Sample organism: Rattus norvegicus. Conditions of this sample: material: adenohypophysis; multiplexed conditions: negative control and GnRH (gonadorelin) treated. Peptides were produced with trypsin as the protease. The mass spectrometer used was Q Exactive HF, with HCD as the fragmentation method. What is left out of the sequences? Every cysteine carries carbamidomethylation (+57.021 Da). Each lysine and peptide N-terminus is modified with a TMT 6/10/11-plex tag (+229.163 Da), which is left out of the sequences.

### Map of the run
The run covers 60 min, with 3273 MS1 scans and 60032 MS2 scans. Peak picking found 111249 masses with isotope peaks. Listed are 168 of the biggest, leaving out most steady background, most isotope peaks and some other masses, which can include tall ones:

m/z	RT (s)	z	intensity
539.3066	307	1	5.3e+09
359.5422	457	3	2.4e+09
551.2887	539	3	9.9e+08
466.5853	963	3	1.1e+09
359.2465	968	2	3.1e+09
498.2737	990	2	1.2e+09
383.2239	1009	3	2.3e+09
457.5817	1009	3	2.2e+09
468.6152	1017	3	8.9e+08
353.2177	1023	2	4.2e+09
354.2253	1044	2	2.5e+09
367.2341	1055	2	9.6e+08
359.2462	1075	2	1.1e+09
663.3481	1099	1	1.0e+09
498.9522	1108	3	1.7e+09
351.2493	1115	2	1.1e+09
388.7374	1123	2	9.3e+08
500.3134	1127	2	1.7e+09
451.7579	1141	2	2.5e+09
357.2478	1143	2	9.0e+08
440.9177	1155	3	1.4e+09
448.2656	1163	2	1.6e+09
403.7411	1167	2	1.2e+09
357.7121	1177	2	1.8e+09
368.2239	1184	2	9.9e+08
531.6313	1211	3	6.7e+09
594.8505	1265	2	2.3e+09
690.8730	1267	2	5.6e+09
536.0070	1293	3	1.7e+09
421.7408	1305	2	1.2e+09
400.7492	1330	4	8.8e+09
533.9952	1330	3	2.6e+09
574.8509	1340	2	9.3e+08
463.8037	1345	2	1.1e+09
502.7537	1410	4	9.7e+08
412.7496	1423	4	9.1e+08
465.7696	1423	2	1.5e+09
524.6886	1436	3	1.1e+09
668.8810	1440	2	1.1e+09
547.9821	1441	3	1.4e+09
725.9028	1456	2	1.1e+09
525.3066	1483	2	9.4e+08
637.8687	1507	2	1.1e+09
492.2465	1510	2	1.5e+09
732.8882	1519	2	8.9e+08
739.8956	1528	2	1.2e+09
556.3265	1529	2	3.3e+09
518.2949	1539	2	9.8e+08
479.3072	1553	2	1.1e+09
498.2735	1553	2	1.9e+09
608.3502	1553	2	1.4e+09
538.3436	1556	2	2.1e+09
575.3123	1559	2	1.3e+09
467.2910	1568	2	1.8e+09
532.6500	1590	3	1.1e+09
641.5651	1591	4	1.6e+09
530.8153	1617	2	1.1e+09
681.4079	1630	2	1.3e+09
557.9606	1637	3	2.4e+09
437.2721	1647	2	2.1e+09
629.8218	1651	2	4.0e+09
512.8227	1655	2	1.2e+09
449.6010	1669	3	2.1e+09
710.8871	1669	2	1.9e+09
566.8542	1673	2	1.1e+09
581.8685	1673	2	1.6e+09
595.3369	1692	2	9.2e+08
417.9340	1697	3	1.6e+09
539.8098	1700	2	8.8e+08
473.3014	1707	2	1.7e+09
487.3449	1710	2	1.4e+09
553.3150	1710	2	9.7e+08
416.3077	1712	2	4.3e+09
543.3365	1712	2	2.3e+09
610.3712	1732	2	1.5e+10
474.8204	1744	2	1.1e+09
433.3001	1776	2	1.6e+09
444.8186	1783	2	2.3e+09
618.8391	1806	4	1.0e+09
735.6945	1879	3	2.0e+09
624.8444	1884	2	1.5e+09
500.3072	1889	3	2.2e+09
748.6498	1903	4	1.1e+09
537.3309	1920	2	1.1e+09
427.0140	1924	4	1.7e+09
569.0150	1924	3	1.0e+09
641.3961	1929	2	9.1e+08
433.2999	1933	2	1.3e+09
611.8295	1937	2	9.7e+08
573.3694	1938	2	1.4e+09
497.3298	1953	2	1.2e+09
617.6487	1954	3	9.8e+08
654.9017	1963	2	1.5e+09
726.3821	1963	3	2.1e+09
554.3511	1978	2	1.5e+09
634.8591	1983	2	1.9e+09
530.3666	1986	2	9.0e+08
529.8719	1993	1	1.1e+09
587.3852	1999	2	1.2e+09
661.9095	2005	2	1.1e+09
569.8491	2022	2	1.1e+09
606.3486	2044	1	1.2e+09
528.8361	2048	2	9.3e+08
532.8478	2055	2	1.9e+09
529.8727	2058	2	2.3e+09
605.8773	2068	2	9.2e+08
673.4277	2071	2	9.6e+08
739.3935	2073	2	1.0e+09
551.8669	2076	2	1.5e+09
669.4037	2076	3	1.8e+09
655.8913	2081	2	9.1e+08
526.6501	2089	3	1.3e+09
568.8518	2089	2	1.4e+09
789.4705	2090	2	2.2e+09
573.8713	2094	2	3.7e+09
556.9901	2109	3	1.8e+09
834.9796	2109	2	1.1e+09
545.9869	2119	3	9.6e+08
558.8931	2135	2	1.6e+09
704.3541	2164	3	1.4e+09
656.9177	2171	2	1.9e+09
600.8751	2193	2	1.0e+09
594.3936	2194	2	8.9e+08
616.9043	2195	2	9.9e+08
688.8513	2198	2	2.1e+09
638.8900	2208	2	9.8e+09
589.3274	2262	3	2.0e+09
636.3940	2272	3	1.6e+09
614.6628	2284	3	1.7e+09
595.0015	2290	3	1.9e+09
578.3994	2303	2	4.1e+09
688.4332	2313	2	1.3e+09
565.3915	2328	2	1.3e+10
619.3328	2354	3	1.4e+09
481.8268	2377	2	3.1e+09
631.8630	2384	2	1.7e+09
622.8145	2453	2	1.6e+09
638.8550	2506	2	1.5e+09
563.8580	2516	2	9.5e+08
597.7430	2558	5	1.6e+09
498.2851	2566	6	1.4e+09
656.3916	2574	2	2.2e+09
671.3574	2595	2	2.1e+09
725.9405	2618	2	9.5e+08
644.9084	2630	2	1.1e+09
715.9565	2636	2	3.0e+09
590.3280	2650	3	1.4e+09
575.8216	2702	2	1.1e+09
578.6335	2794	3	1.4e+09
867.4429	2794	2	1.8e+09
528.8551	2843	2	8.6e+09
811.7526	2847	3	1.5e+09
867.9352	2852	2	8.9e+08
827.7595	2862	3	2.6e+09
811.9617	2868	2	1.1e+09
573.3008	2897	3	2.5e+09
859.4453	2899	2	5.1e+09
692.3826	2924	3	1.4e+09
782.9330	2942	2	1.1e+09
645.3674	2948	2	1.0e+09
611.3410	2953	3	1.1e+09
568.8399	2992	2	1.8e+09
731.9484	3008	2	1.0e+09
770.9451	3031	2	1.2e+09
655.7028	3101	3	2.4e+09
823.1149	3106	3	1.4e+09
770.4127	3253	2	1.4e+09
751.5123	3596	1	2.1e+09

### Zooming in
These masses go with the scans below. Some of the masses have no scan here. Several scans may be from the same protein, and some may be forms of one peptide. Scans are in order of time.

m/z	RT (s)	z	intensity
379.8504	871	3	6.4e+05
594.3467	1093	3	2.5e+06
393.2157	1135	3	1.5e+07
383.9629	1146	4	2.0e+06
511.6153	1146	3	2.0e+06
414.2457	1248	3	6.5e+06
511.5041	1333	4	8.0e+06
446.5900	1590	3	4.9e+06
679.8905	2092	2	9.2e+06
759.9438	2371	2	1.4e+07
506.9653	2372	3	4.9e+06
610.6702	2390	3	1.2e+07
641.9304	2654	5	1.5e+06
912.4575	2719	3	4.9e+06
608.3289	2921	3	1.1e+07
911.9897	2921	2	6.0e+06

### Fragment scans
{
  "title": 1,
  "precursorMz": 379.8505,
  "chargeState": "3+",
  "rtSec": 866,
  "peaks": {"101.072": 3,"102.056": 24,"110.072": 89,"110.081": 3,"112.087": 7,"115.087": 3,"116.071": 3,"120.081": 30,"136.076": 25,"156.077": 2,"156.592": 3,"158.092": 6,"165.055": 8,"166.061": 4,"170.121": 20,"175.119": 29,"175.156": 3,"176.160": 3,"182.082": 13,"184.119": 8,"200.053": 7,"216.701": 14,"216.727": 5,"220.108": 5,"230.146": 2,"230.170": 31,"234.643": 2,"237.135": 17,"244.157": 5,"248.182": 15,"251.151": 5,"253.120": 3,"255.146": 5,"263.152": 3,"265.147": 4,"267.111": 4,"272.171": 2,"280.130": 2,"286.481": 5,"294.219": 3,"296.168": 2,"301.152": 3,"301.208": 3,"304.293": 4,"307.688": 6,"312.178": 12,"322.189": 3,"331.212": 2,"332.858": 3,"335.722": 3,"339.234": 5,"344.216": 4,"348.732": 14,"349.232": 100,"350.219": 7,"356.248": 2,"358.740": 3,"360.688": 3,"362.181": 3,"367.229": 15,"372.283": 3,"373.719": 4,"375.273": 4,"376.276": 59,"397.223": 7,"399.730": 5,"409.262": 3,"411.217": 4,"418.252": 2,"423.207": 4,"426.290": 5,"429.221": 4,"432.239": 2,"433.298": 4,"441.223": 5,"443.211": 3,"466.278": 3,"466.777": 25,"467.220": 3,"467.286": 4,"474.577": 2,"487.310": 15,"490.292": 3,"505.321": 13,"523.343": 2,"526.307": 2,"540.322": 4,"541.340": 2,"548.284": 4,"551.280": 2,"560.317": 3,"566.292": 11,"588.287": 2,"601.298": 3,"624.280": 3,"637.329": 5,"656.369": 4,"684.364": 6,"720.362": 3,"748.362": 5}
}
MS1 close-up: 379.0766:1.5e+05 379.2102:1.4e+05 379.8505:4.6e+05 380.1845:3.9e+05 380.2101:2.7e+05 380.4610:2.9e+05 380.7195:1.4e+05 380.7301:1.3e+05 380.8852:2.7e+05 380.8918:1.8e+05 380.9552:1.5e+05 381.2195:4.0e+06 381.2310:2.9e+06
Putative peptide: HM[+15.9949]SFHAY
Confidence: 0.60
Close rivals: anything else 0.40
Peak identities: 110.07 = H immonium; 120.08 = F immonium; 136.08 = Y immonium; 182.08 = y1+; 184.12 = b1++; 230.17 = tag ion; 253.12 = y2+; 301.15 = b3++; 339.23 = a1+; 367.23 = b1+; 443.21 = b5++; 601.30 = b3+; 624.28 = y5+; 684.36 = b4-CH4SO+; 748.36 = b4+

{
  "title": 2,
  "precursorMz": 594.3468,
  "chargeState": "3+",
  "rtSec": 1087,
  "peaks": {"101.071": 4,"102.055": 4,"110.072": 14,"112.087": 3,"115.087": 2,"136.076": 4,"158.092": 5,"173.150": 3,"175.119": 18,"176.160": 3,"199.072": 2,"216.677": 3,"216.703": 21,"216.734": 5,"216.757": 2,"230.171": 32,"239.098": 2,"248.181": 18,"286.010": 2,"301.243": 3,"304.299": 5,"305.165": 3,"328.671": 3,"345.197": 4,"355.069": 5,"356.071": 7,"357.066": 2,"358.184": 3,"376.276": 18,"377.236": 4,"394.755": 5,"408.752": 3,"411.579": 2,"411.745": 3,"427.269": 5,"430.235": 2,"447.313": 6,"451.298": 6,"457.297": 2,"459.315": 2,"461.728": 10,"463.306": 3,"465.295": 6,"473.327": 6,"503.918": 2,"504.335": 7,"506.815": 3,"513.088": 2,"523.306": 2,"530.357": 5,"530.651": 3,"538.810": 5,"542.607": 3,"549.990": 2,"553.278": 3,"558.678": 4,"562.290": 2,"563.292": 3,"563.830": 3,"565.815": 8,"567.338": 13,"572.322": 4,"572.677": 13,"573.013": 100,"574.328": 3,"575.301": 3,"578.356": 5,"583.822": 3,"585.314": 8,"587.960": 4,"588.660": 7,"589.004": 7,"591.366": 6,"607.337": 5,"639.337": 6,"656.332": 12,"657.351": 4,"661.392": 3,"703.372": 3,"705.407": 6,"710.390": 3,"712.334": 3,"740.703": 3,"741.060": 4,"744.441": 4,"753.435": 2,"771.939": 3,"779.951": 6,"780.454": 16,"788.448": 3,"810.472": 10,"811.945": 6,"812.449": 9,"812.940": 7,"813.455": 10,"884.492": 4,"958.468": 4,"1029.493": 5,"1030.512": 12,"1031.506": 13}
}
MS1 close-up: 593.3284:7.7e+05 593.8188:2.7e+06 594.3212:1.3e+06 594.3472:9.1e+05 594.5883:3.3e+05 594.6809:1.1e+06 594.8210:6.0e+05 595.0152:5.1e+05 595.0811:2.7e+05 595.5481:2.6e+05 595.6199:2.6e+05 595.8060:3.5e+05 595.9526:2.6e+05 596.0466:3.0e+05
Putative peptide: DKNLM[+15.9949]NSGAK
Confidence: 0.90
Close rivals: none in contention
Peak identities: 230.17 = tag ion; 345.20 = b1+; 376.28 = y1+; 408.75 = b3++; 447.31 = y2+; 465.30 = b4++; 504.34 = y3+; 538.81 = b5++; 573.01 = parent-CH4SO+++; 588.66 = parent-NH3+++; 591.37 = y4+; 703.37 = b9++; 705.41 = y5+; 788.45 = y6-CH4SO+

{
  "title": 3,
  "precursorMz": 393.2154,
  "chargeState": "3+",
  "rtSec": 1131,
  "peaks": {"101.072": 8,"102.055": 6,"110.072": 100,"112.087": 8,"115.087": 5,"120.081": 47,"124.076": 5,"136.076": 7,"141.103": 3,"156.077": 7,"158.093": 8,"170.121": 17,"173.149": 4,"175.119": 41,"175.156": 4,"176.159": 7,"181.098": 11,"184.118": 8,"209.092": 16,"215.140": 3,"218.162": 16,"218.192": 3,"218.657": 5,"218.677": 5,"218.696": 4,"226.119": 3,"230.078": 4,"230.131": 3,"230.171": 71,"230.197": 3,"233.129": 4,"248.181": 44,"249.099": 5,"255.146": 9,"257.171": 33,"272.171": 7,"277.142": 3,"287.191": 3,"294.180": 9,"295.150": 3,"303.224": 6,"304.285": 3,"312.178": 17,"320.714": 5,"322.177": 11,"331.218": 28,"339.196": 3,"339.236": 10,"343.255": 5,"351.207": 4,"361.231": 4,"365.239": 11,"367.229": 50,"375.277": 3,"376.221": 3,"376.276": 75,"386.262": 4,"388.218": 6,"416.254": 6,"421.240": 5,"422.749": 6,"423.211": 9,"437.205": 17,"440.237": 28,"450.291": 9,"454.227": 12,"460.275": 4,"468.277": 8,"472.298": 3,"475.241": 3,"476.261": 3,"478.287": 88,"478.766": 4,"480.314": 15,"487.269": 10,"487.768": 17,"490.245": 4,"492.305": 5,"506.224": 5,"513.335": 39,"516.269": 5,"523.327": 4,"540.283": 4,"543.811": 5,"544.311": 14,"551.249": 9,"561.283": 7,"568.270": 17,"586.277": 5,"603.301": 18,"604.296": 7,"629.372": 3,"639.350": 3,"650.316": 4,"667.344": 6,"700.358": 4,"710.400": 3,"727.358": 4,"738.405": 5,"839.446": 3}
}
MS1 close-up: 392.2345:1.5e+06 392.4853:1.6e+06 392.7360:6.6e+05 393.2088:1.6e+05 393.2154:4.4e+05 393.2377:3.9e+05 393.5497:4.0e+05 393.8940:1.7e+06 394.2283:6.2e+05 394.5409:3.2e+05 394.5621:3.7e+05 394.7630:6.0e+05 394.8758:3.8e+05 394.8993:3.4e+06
Putative peptide: TFPYQHR
Confidence: 0.99
Close rivals: none in contention
Peak identities: 101.07 = Q immonium; 110.07 = H immonium; 112.09 = R-NH3 immonium; 120.08 = F immonium; 136.08 = Y immonium; 158.09 = y1-NH3+; 175.12 = y1+; 230.17 = tag ion; 295.15 = y2-NH3+; 303.22 = a1+; 312.18 = y2+; 331.22 = b1+; 423.21 = y3-NH3+; 440.24 = y3+; 450.29 = a2+; 460.28 = b2-H2O+; 478.29 = b2+; 586.28 = y4-NH3+; 603.30 = y4+; 700.36 = y5+; 738.41 = b4+

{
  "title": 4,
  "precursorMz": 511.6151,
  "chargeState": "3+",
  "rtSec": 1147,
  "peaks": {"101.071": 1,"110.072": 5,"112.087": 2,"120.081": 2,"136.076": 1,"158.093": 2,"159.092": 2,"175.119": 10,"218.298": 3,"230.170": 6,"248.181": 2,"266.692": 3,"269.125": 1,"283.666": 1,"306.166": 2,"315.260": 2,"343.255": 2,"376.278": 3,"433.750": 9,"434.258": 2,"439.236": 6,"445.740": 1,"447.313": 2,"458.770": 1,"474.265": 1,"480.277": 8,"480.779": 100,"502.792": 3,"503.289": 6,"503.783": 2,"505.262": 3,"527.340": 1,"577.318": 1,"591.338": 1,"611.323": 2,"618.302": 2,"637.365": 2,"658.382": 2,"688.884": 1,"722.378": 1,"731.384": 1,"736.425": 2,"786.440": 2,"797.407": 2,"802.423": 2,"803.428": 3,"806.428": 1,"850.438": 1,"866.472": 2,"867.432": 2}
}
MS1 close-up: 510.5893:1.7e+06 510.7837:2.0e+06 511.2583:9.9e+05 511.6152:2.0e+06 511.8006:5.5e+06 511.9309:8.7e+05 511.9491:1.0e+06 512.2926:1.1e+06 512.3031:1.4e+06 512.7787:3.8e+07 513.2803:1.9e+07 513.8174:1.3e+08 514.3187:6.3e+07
Putative peptide: HAAGAVWHEVAR
Confidence: 0.90
Close rivals: none in contention
Peak identities: 110.07 = H immonium; 112.09 = R-NH3 immonium; 158.09 = y1-NH3+; 159.09 = W immonium; 175.12 = y1+; 230.17 = tag ion; 283.67 = b4++; 306.17 = y5++; 474.27 = y4+; 611.32 = y5+; 637.37 = b5+; 736.43 = b6+; 797.41 = y6+

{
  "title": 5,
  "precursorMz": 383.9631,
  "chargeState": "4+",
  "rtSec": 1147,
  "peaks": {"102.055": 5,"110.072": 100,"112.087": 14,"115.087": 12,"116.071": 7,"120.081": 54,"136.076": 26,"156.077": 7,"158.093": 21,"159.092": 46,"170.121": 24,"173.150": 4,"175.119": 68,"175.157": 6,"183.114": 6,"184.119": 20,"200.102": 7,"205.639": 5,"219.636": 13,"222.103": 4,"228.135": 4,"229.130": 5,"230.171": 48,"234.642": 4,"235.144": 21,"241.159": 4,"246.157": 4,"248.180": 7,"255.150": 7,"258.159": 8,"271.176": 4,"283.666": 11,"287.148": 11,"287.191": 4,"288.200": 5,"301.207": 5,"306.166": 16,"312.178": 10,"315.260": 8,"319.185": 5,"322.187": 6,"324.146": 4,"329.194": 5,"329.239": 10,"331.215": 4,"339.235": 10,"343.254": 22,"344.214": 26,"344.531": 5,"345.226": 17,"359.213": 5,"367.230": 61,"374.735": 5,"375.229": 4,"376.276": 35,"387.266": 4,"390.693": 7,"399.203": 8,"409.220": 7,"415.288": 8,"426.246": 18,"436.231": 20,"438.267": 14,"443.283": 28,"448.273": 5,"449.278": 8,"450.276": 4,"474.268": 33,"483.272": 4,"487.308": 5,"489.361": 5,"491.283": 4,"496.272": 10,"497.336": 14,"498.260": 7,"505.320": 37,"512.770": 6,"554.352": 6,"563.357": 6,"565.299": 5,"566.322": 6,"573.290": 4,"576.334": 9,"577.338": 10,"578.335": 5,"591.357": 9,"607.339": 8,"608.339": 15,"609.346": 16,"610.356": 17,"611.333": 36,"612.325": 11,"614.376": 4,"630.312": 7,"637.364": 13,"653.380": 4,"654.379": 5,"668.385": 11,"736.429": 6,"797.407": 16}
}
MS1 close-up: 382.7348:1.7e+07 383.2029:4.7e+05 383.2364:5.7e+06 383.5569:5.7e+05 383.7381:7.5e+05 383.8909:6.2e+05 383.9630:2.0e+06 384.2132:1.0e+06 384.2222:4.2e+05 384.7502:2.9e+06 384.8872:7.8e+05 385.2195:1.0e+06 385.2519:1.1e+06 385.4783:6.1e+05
Same neutral mass as scan 4, at another charge and at about the same time. Recurring here: that scan's b4++, b5+, b6+, y1+, y4+, y5+, y5++ and y6+.
Putative peptide: HAAGAVWHEVAR
Confidence: 0.99
Close rivals: none in contention
Peak identities: 102.06 = E immonium; 110.07 = H immonium; 112.09 = R-NH3 immonium; 158.09 = y1-NH3+; 159.09 = W immonium; 175.12 = y1+; 184.12 = b1++; 200.10 = int(AAG); 219.64 = b2++; 228.14 = int(GAV); 229.13 = y2-NH3+; 230.17 = tag ion; 246.16 = y2+; 283.67 = b4++; 306.17 = y5++; 319.19 = b5++; 324.15 = int(WH); 339.24 = a1+; 345.23 = y3+; 367.23 = b1+; 390.69 = y6-NH3++; 399.20 = y6++; 438.27 = b2+; 474.27 = y4+; 512.77 = y9++; 566.32 = b4+; 611.33 = y5+; 637.36 = b5+; 736.43 = b6+; 797.41 = y6+

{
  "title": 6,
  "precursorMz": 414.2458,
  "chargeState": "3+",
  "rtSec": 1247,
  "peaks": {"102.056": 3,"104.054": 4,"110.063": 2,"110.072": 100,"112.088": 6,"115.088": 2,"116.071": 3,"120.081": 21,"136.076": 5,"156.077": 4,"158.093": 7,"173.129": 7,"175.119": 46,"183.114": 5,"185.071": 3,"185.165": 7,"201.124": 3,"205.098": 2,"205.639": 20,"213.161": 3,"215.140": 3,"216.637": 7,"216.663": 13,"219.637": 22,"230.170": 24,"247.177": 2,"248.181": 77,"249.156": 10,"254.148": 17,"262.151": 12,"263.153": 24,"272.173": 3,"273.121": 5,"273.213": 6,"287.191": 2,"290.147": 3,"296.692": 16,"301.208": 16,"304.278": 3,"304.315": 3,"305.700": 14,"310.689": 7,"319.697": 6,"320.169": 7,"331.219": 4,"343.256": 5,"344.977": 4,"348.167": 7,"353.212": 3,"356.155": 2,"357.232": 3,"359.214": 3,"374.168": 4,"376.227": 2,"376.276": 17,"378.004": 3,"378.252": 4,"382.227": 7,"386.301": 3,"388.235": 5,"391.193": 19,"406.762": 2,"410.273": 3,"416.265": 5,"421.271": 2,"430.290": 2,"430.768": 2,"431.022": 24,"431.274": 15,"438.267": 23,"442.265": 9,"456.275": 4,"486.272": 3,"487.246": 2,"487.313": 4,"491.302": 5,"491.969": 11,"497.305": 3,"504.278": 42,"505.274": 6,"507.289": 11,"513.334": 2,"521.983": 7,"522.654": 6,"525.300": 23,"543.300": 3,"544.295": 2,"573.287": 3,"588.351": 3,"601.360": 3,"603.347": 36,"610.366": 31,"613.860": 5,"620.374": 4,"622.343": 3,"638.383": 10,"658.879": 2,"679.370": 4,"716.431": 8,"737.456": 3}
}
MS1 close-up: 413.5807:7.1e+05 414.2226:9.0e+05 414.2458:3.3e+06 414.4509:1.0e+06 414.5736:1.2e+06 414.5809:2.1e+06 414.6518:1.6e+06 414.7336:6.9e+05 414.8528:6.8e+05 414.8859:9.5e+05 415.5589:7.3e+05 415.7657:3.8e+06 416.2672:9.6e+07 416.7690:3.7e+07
Putative peptide: AHSLVLTDR
Confidence: 0.99
Close rivals: none in contention
Peak identities: 110.07 = H immonium; 112.09 = R-NH3 immonium; 158.09 = y1-NH3+; 173.13 = int(SL-CO); 175.12 = y1+; 183.11 = int(SL-H2O); 185.17 = int(LV-CO); 201.12 = int(SL); 213.16 = int(LV); 215.14 = int(LT); 219.64 = b2++; 230.17 = tag ion; 254.15 = b3-H2O++; 263.15 = b3++; 273.12 = y2-NH3+; 273.21 = a1+; 290.15 = y2+; 301.21 = b1+; 310.69 = b4-H2O++; 319.70 = b4++; 374.17 = y3-NH3+; 391.19 = y3+; 410.27 = a2+; 438.27 = b2+; 486.27 = y4-H2O+; 497.31 = a3+; 504.28 = y4+; 507.29 = b3-H2O+; 525.30 = b3+; 603.35 = y5+; 620.37 = b4-H2O+; 638.38 = b4+; 716.43 = y6+; 737.46 = b5+

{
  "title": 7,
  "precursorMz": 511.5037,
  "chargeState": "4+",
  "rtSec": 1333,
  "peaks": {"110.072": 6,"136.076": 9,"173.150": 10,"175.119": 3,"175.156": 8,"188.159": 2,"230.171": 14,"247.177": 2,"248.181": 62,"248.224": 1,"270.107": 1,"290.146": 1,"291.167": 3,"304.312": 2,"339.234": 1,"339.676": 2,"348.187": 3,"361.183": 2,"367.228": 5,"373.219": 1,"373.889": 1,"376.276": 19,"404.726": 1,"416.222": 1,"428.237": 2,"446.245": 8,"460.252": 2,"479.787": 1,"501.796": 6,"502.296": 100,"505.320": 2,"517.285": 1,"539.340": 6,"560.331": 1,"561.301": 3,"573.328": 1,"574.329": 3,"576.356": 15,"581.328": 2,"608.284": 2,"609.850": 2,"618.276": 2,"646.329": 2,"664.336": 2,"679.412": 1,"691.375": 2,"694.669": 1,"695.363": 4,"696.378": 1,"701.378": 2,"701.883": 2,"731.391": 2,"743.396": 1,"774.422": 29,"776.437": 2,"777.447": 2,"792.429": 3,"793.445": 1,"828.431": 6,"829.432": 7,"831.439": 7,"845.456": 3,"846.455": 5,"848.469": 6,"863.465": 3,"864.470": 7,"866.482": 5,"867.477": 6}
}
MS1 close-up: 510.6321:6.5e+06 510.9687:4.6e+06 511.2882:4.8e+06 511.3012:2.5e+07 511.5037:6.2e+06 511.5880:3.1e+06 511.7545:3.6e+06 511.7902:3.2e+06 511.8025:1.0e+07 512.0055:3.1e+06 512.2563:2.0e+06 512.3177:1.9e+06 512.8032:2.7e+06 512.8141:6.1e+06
Putative peptide: HVDNIM[+15.9949]FENHTVADR
Confidence: 0.90
Close rivals: none in contention
Peak identities: 110.07 = H immonium; 175.12 = y1+; 230.17 = tag ion; 290.15 = y2+; 291.17 = b3++; 339.23 = a1+; 339.68 = b4-NH3++; 348.19 = b4++; 361.18 = y3+; 367.23 = b1+; 404.73 = b5++; 460.25 = y4+; 561.30 = y5+; 581.33 = b3+; 618.28 = y10++; 695.36 = b4+

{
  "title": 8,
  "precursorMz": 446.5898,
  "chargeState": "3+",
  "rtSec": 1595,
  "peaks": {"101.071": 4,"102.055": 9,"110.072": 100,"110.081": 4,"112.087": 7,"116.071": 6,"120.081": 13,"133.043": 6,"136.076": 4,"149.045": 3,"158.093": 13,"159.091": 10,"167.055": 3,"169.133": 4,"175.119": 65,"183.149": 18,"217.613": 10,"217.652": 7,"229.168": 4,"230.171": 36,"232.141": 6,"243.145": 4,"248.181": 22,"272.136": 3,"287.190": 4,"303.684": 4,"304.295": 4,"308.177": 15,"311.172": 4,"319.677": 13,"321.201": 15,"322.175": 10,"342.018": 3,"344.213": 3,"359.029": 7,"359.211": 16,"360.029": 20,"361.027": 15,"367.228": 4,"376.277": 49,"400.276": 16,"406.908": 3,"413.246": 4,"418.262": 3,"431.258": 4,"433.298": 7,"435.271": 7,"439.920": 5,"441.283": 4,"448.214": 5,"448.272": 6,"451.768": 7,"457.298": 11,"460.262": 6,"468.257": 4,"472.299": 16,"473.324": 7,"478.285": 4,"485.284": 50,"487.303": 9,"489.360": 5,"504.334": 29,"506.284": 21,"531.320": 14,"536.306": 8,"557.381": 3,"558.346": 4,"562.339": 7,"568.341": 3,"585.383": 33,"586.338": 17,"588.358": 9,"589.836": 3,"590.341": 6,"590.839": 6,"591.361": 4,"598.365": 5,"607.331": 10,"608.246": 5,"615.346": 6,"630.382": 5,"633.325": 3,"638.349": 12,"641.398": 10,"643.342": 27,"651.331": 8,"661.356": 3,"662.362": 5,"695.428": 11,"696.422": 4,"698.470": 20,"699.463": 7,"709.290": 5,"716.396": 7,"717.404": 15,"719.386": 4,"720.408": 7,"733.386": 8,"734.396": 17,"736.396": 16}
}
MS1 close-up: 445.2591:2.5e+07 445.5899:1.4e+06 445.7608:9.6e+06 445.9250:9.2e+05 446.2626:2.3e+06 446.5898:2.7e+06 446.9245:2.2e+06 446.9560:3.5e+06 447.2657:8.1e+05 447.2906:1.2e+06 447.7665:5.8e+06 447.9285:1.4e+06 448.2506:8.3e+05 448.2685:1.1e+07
Putative peptide: EFHPLPVNR
Confidence: 0.98
Close rivals: none in contention
Peak identities: 102.06 = E immonium; 110.07 = H immonium; 112.09 = R-NH3 immonium; 120.08 = F immonium; 158.09 = y1-NH3+; 175.12 = y1+; 230.17 = tag ion; 243.15 = y4++; 272.14 = y2-NH3+; 311.17 = int(PVN); 322.18 = b3++; 359.21 = b1+; 468.26 = y4-NH3+; 478.29 = a2+; 485.28 = y4+; 506.28 = b2+; 598.37 = y5+; 615.35 = a3+; 643.34 = b3+; 695.43 = y6+

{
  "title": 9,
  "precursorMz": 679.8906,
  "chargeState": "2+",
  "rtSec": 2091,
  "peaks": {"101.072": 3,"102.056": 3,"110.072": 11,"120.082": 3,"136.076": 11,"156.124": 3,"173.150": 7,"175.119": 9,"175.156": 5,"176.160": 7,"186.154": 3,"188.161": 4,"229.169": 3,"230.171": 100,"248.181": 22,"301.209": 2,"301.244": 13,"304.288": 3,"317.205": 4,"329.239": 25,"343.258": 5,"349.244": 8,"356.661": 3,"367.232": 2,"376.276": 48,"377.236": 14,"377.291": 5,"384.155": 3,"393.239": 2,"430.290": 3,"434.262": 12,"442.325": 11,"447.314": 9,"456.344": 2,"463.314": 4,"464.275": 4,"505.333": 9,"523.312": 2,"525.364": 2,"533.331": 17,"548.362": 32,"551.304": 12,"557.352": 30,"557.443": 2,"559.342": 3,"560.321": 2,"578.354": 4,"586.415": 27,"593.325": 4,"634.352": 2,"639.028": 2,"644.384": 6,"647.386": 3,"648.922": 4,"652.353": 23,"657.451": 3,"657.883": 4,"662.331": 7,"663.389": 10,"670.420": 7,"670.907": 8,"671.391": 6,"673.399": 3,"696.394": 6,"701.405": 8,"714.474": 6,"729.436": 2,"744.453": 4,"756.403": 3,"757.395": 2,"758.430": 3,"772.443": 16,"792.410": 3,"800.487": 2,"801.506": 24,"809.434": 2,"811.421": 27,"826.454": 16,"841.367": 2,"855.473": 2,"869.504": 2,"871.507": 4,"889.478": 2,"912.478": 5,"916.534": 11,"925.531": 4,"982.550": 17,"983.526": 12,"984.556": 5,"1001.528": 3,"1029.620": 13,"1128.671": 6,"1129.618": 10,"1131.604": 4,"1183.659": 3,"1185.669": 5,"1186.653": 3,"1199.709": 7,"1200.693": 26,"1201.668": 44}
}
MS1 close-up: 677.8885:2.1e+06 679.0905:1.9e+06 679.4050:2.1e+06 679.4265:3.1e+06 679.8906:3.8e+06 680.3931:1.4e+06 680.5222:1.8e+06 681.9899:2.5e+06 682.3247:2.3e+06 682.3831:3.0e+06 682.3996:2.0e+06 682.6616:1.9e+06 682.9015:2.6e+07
Putative peptide: FGVYDTAK
Confidence: 0.99
Close rivals: none in contention
Peak identities: 120.08 = F immonium; 136.08 = Y immonium; 230.17 = tag ion; 349.24 = a1+; 376.28 = y1+; 377.24 = b1+; 430.29 = y2-NH3+; 434.26 = b2+; 447.31 = y2+; 505.33 = a3+; 533.33 = b3+; 548.36 = y3+; 663.39 = y4+; 696.39 = b4+; 809.43 = y5-NH3+; 811.42 = b5+; 826.45 = y5+; 912.48 = b6+; 925.53 = y6+; 982.55 = y7+

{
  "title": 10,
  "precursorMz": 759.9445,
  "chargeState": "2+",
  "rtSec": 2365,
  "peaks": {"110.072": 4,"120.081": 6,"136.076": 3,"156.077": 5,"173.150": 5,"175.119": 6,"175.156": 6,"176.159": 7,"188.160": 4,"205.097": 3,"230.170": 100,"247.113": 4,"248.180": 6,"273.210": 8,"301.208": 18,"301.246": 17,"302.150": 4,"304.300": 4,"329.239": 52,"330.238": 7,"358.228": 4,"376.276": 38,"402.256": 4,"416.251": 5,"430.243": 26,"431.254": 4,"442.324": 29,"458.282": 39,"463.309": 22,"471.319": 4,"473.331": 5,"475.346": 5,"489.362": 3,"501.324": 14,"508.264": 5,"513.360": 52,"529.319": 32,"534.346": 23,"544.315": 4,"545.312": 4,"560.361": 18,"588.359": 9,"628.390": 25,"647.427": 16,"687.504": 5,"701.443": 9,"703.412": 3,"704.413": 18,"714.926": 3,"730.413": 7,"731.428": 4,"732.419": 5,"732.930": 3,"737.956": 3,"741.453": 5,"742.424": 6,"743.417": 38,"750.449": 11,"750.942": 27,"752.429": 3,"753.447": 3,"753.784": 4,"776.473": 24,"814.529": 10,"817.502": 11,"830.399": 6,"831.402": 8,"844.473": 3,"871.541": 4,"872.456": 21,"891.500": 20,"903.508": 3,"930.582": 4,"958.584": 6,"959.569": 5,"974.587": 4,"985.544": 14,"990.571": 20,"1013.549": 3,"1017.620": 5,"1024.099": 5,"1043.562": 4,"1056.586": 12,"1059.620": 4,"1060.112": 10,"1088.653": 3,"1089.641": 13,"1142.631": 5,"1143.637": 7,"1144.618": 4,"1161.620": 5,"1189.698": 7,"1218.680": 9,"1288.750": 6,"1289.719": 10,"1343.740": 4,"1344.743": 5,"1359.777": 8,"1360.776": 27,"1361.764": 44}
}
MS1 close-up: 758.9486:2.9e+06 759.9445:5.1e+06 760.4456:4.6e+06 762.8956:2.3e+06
Putative peptide: AEVVDEIASK
Confidence: 0.99
Close rivals: none in contention
Peak identities: 230.17 = tag ion; 273.21 = a1+; 301.21 = b1+; 376.28 = y1+; 402.26 = a2+; 463.31 = y2+; 501.32 = a3+; 529.32 = b3+; 534.35 = y3+; 628.39 = b4+; 647.43 = y4+; 743.42 = b5+; 750.94 = parent-H2O++; 776.47 = y5+; 872.46 = b6+; 891.50 = y6+; 985.54 = b7+; 990.57 = y7+; 1056.59 = b8+; 1089.64 = y8+; 1218.68 = y9+
Likely interfering peptide: VTASLLGSPSK [z=2] - 560.36 = y3+; 588.36 = b4+; 701.44 = b5+; 704.41 = y5+; 814.53 = b6+; 817.50 = y6+; 871.54 = b7+; 930.58 = y7+; 958.58 = b8+; 1017.62 = y8+; 1088.65 = y9+; 1189.70 = y10+

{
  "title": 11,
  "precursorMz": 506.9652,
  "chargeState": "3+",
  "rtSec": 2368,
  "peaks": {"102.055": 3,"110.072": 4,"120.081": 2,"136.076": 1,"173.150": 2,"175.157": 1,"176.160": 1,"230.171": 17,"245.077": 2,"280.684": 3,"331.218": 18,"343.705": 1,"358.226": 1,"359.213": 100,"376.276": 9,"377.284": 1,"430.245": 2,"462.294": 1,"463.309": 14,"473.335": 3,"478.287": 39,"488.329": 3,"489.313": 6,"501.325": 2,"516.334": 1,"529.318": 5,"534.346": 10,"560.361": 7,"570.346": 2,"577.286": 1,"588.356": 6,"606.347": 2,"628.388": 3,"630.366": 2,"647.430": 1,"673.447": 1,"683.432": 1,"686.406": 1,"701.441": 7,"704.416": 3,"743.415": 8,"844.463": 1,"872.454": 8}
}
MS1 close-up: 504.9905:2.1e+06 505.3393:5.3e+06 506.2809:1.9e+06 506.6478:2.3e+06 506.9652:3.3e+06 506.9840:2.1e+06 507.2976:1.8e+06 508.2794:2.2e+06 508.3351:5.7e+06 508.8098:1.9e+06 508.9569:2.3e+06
Same neutral mass as scan 10, at another charge and at about the same time. The peaks in common include scan 10's b3+, b4+, b5+, b6+, y1+, y2+, y3+ and y4+.
Putative peptide: AEVVDEIASK
Confidence: 0.98
Close rivals: none in contention
Peak identities: 102.06 = E immonium; 230.17 = tag ion; 376.28 = y1+; 463.31 = y2+; 501.33 = a3+; 516.33 = y3-H2O+; 529.32 = b3+; 534.35 = y3+; 628.39 = b4+; 647.43 = y4+; 743.42 = b5+; 844.46 = a6+; 872.45 = b6+
Likely interfering peptide: VTASLLGSPSK [z=3] - 560.36 = y3+; 588.36 = b4+; 701.44 = b5+; 704.42 = y5+

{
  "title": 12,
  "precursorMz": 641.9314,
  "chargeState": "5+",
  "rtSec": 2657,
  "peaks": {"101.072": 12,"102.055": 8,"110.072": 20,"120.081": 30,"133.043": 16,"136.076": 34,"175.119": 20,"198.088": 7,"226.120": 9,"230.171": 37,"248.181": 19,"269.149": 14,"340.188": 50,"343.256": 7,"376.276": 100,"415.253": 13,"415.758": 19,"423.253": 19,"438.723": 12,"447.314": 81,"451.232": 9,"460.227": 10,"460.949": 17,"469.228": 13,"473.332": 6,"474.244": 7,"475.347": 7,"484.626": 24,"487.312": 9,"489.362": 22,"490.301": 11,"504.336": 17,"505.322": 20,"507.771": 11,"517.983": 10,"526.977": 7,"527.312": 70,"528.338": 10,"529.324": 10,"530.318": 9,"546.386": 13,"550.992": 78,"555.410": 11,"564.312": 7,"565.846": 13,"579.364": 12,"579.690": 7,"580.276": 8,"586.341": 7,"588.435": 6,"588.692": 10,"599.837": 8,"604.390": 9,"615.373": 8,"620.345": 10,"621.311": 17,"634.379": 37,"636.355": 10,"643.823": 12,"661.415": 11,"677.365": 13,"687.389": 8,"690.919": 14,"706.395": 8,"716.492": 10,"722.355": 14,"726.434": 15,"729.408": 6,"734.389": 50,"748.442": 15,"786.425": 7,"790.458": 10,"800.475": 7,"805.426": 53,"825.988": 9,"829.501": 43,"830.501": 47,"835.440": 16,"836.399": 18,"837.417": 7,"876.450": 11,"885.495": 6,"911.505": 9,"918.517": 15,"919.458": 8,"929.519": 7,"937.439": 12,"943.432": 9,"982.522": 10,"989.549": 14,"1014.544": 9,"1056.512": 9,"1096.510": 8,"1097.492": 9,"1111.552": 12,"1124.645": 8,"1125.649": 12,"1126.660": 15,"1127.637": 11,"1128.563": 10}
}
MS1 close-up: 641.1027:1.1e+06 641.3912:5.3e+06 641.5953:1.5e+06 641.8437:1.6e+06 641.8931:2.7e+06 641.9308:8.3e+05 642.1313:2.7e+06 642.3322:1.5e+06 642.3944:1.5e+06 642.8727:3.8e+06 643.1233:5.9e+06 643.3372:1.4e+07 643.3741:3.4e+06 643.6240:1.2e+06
Putative peptide: DEFTNTCPSDKEVEIAYSDVAK
Confidence: 0.99
Close rivals: none in contention
Peak identities: 102.06 = E immonium; 120.08 = F immonium; 133.04 = C(cam) immonium; 136.08 = Y immonium; 230.17 = tag ion; 376.28 = y1+; 447.31 = y2+; 474.24 = b2+; 546.39 = y3+; 621.31 = b3+; 661.42 = y4+; 722.36 = b4+; 748.44 = y5+; 786.43 = int(PSDKE); 836.40 = b5+; 885.50 = int(PSDKEV); 911.51 = y6+; 937.44 = b6+; 982.52 = y7+; 1097.49 = b7+
Likely interfering peptide: KEELATHLAQAIAGGDEK [z=4] - 505.32 = y2+; 620.35 = y3+; 677.37 = y4+; 734.39 = y5+; 805.43 = y6+; 918.52 = y7+; 989.55 = y8+

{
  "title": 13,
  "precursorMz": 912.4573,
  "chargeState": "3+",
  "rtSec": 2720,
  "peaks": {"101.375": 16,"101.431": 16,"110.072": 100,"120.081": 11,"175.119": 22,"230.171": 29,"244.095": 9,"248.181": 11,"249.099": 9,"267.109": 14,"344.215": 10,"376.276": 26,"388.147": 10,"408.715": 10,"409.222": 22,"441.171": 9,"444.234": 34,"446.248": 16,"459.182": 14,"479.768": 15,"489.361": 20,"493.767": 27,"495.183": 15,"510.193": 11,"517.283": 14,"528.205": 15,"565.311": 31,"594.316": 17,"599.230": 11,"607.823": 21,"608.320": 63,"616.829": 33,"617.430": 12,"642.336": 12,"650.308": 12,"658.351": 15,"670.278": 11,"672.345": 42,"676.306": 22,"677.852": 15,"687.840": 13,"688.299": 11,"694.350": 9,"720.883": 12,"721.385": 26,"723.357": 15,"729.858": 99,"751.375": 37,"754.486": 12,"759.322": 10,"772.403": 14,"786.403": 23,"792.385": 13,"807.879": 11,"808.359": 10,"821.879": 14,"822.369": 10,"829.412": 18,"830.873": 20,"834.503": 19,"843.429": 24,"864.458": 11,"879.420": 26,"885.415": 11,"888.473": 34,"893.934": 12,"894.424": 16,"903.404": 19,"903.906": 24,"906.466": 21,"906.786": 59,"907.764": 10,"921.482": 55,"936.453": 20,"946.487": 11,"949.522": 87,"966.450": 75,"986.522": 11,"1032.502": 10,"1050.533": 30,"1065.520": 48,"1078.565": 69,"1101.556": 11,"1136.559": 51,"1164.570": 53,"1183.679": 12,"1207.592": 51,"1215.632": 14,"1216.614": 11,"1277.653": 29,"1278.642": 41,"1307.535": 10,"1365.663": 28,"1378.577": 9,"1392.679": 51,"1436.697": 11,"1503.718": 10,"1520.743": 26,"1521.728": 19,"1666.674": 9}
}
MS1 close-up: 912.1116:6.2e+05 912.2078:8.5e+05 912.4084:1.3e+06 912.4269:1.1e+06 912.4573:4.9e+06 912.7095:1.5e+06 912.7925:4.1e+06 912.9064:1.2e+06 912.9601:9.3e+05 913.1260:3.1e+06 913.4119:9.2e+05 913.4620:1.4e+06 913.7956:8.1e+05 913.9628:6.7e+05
Putative peptide: NYTLLDEHQDLNEGLGEGVSFR
Confidence: 0.99
Close rivals: none in contention
Peak identities: 110.07 = H immonium; 120.08 = F immonium; 175.12 = y1+; 230.17 = tag ion; 244.10 = int(QD); 249.10 = int(EH-H2O); 267.11 = int(EH); 344.22 = b1+; 409.22 = y3+; 510.19 = int(DEHQ); 565.31 = y5+; 608.32 = b3+; 672.35 = b9++; 687.84 = y13-H2O++; 694.35 = y6+; 729.86 = b10++; 751.38 = y7+; 786.40 = b11++; 829.41 = y15++; 834.50 = b5+; 843.43 = b12++; 864.46 = y8+; 885.42 = y16-NH3++; 893.93 = y16++; 906.47 = parent-H2O+++; 906.79 = parent-NH3+++; 921.48 = y9+; 936.45 = b14++; 949.52 = b6+; 1032.50 = y10-H2O+; 1050.53 = y10+; 1078.57 = b7+; 1164.57 = y11+; 1207.59 = b20++; 1215.63 = b8+; 1277.65 = y12+; 1392.68 = y13+; 1503.72 = y14-NH3+; 1520.74 = y14+

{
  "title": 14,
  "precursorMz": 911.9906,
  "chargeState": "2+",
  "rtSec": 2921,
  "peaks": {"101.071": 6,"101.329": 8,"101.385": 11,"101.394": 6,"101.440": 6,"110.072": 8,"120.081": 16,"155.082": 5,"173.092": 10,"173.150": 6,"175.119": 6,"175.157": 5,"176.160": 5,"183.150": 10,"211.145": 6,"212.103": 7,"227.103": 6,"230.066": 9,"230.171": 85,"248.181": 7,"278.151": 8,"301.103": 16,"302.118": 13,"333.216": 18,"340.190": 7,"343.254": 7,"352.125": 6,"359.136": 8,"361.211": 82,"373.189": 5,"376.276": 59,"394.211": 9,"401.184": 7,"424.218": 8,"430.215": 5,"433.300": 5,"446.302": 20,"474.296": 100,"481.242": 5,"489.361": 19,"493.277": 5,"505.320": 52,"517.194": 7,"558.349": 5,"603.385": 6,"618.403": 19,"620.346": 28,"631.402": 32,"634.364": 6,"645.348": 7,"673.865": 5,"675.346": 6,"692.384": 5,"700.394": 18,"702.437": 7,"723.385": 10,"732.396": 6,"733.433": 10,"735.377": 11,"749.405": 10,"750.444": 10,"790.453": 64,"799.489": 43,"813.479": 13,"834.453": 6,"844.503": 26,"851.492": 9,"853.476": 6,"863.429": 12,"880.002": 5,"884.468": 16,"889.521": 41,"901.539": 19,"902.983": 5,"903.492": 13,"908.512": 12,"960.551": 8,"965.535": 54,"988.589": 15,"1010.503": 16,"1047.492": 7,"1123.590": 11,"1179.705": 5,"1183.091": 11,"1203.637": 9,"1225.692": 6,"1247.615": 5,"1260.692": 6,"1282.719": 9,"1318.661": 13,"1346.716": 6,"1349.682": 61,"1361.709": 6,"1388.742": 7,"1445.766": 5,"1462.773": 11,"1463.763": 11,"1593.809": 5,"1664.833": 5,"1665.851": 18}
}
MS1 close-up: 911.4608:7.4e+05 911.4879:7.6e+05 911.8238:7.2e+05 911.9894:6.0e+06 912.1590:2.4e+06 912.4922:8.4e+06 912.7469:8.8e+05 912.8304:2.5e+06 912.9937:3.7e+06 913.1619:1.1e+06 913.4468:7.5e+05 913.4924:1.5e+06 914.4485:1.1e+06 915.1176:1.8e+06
Putative peptide: MLPELFQDDEK
Confidence: 0.99
Close rivals: none in contention
Peak identities: 101.07 = Q immonium; 120.08 = F immonium; 230.17 = tag ion; 333.22 = a1+; 340.19 = int(LPE); 361.21 = b1+; 376.28 = y1+; 446.30 = a2+; 474.30 = b2+; 505.32 = y2+; 620.35 = y3+; 675.35 = y9++; 700.39 = b4+; 723.39 = y10-NH3++; 735.38 = y4+; 813.48 = b5+; 863.43 = y5+; 902.98 = parent-H2O++; 960.55 = b6+; 1010.50 = y6+; 1123.59 = y7+; 1203.64 = b8+; 1318.66 = b9+; 1349.68 = y9+; 1462.77 = y10+

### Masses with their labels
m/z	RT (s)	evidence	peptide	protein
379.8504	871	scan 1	HM[+15.9949]SFHAY (uncertain)	Nploc4, if the peptide is right
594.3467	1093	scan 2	DKNLM[+15.9949]NSGAK	Myo5a
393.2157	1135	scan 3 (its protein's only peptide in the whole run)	TFPYQHR	Thoc2 (rests on one peptide)
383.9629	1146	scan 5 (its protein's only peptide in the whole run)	HAAGAVWHEVAR	Ccdc85c (rests on one peptide)
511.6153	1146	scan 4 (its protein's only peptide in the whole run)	HAAGAVWHEVAR	Ccdc85c (rests on one peptide)
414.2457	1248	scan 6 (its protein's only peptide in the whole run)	AHSLVLTDR	Rcc1l (rests on one peptide)
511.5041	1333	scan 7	HVDNIM[+15.9949]FENHTVADR	Nploc4
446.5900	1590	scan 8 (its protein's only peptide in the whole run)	EFHPLPVNR	Fggy (rests on one peptide)
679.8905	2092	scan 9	FGVYDTAK	Slc25a4
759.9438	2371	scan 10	AEVVDEIASK	Nploc4
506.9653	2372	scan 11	AEVVDEIASK	Nploc4
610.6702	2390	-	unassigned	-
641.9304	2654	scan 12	DEFTNTCPSDKEVEIAYSDVAK	Clic4
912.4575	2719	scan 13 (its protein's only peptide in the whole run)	NYTLLDEHQDLNEGLGEGVSFR	Otof (rests on one peptide)
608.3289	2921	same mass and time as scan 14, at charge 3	MLPELFQDDEK	Myo5a
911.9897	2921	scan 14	MLPELFQDDEK	Myo5a

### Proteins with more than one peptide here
- Scans 2 and 14: 2 peptides of Unconventional myosin-Va (Myo5a, Q9QYF3). These scans cover residues 587-597 and 1705-1714 of its 1828 residues.
- Scans 7, 10 and 11: 2 peptides of Nuclear protein localization protein 4 homolog (Nploc4, Q9ES54). These scans cover residues 222-236 and 293-302 of its 608 residues. Scan 1 may belong here too.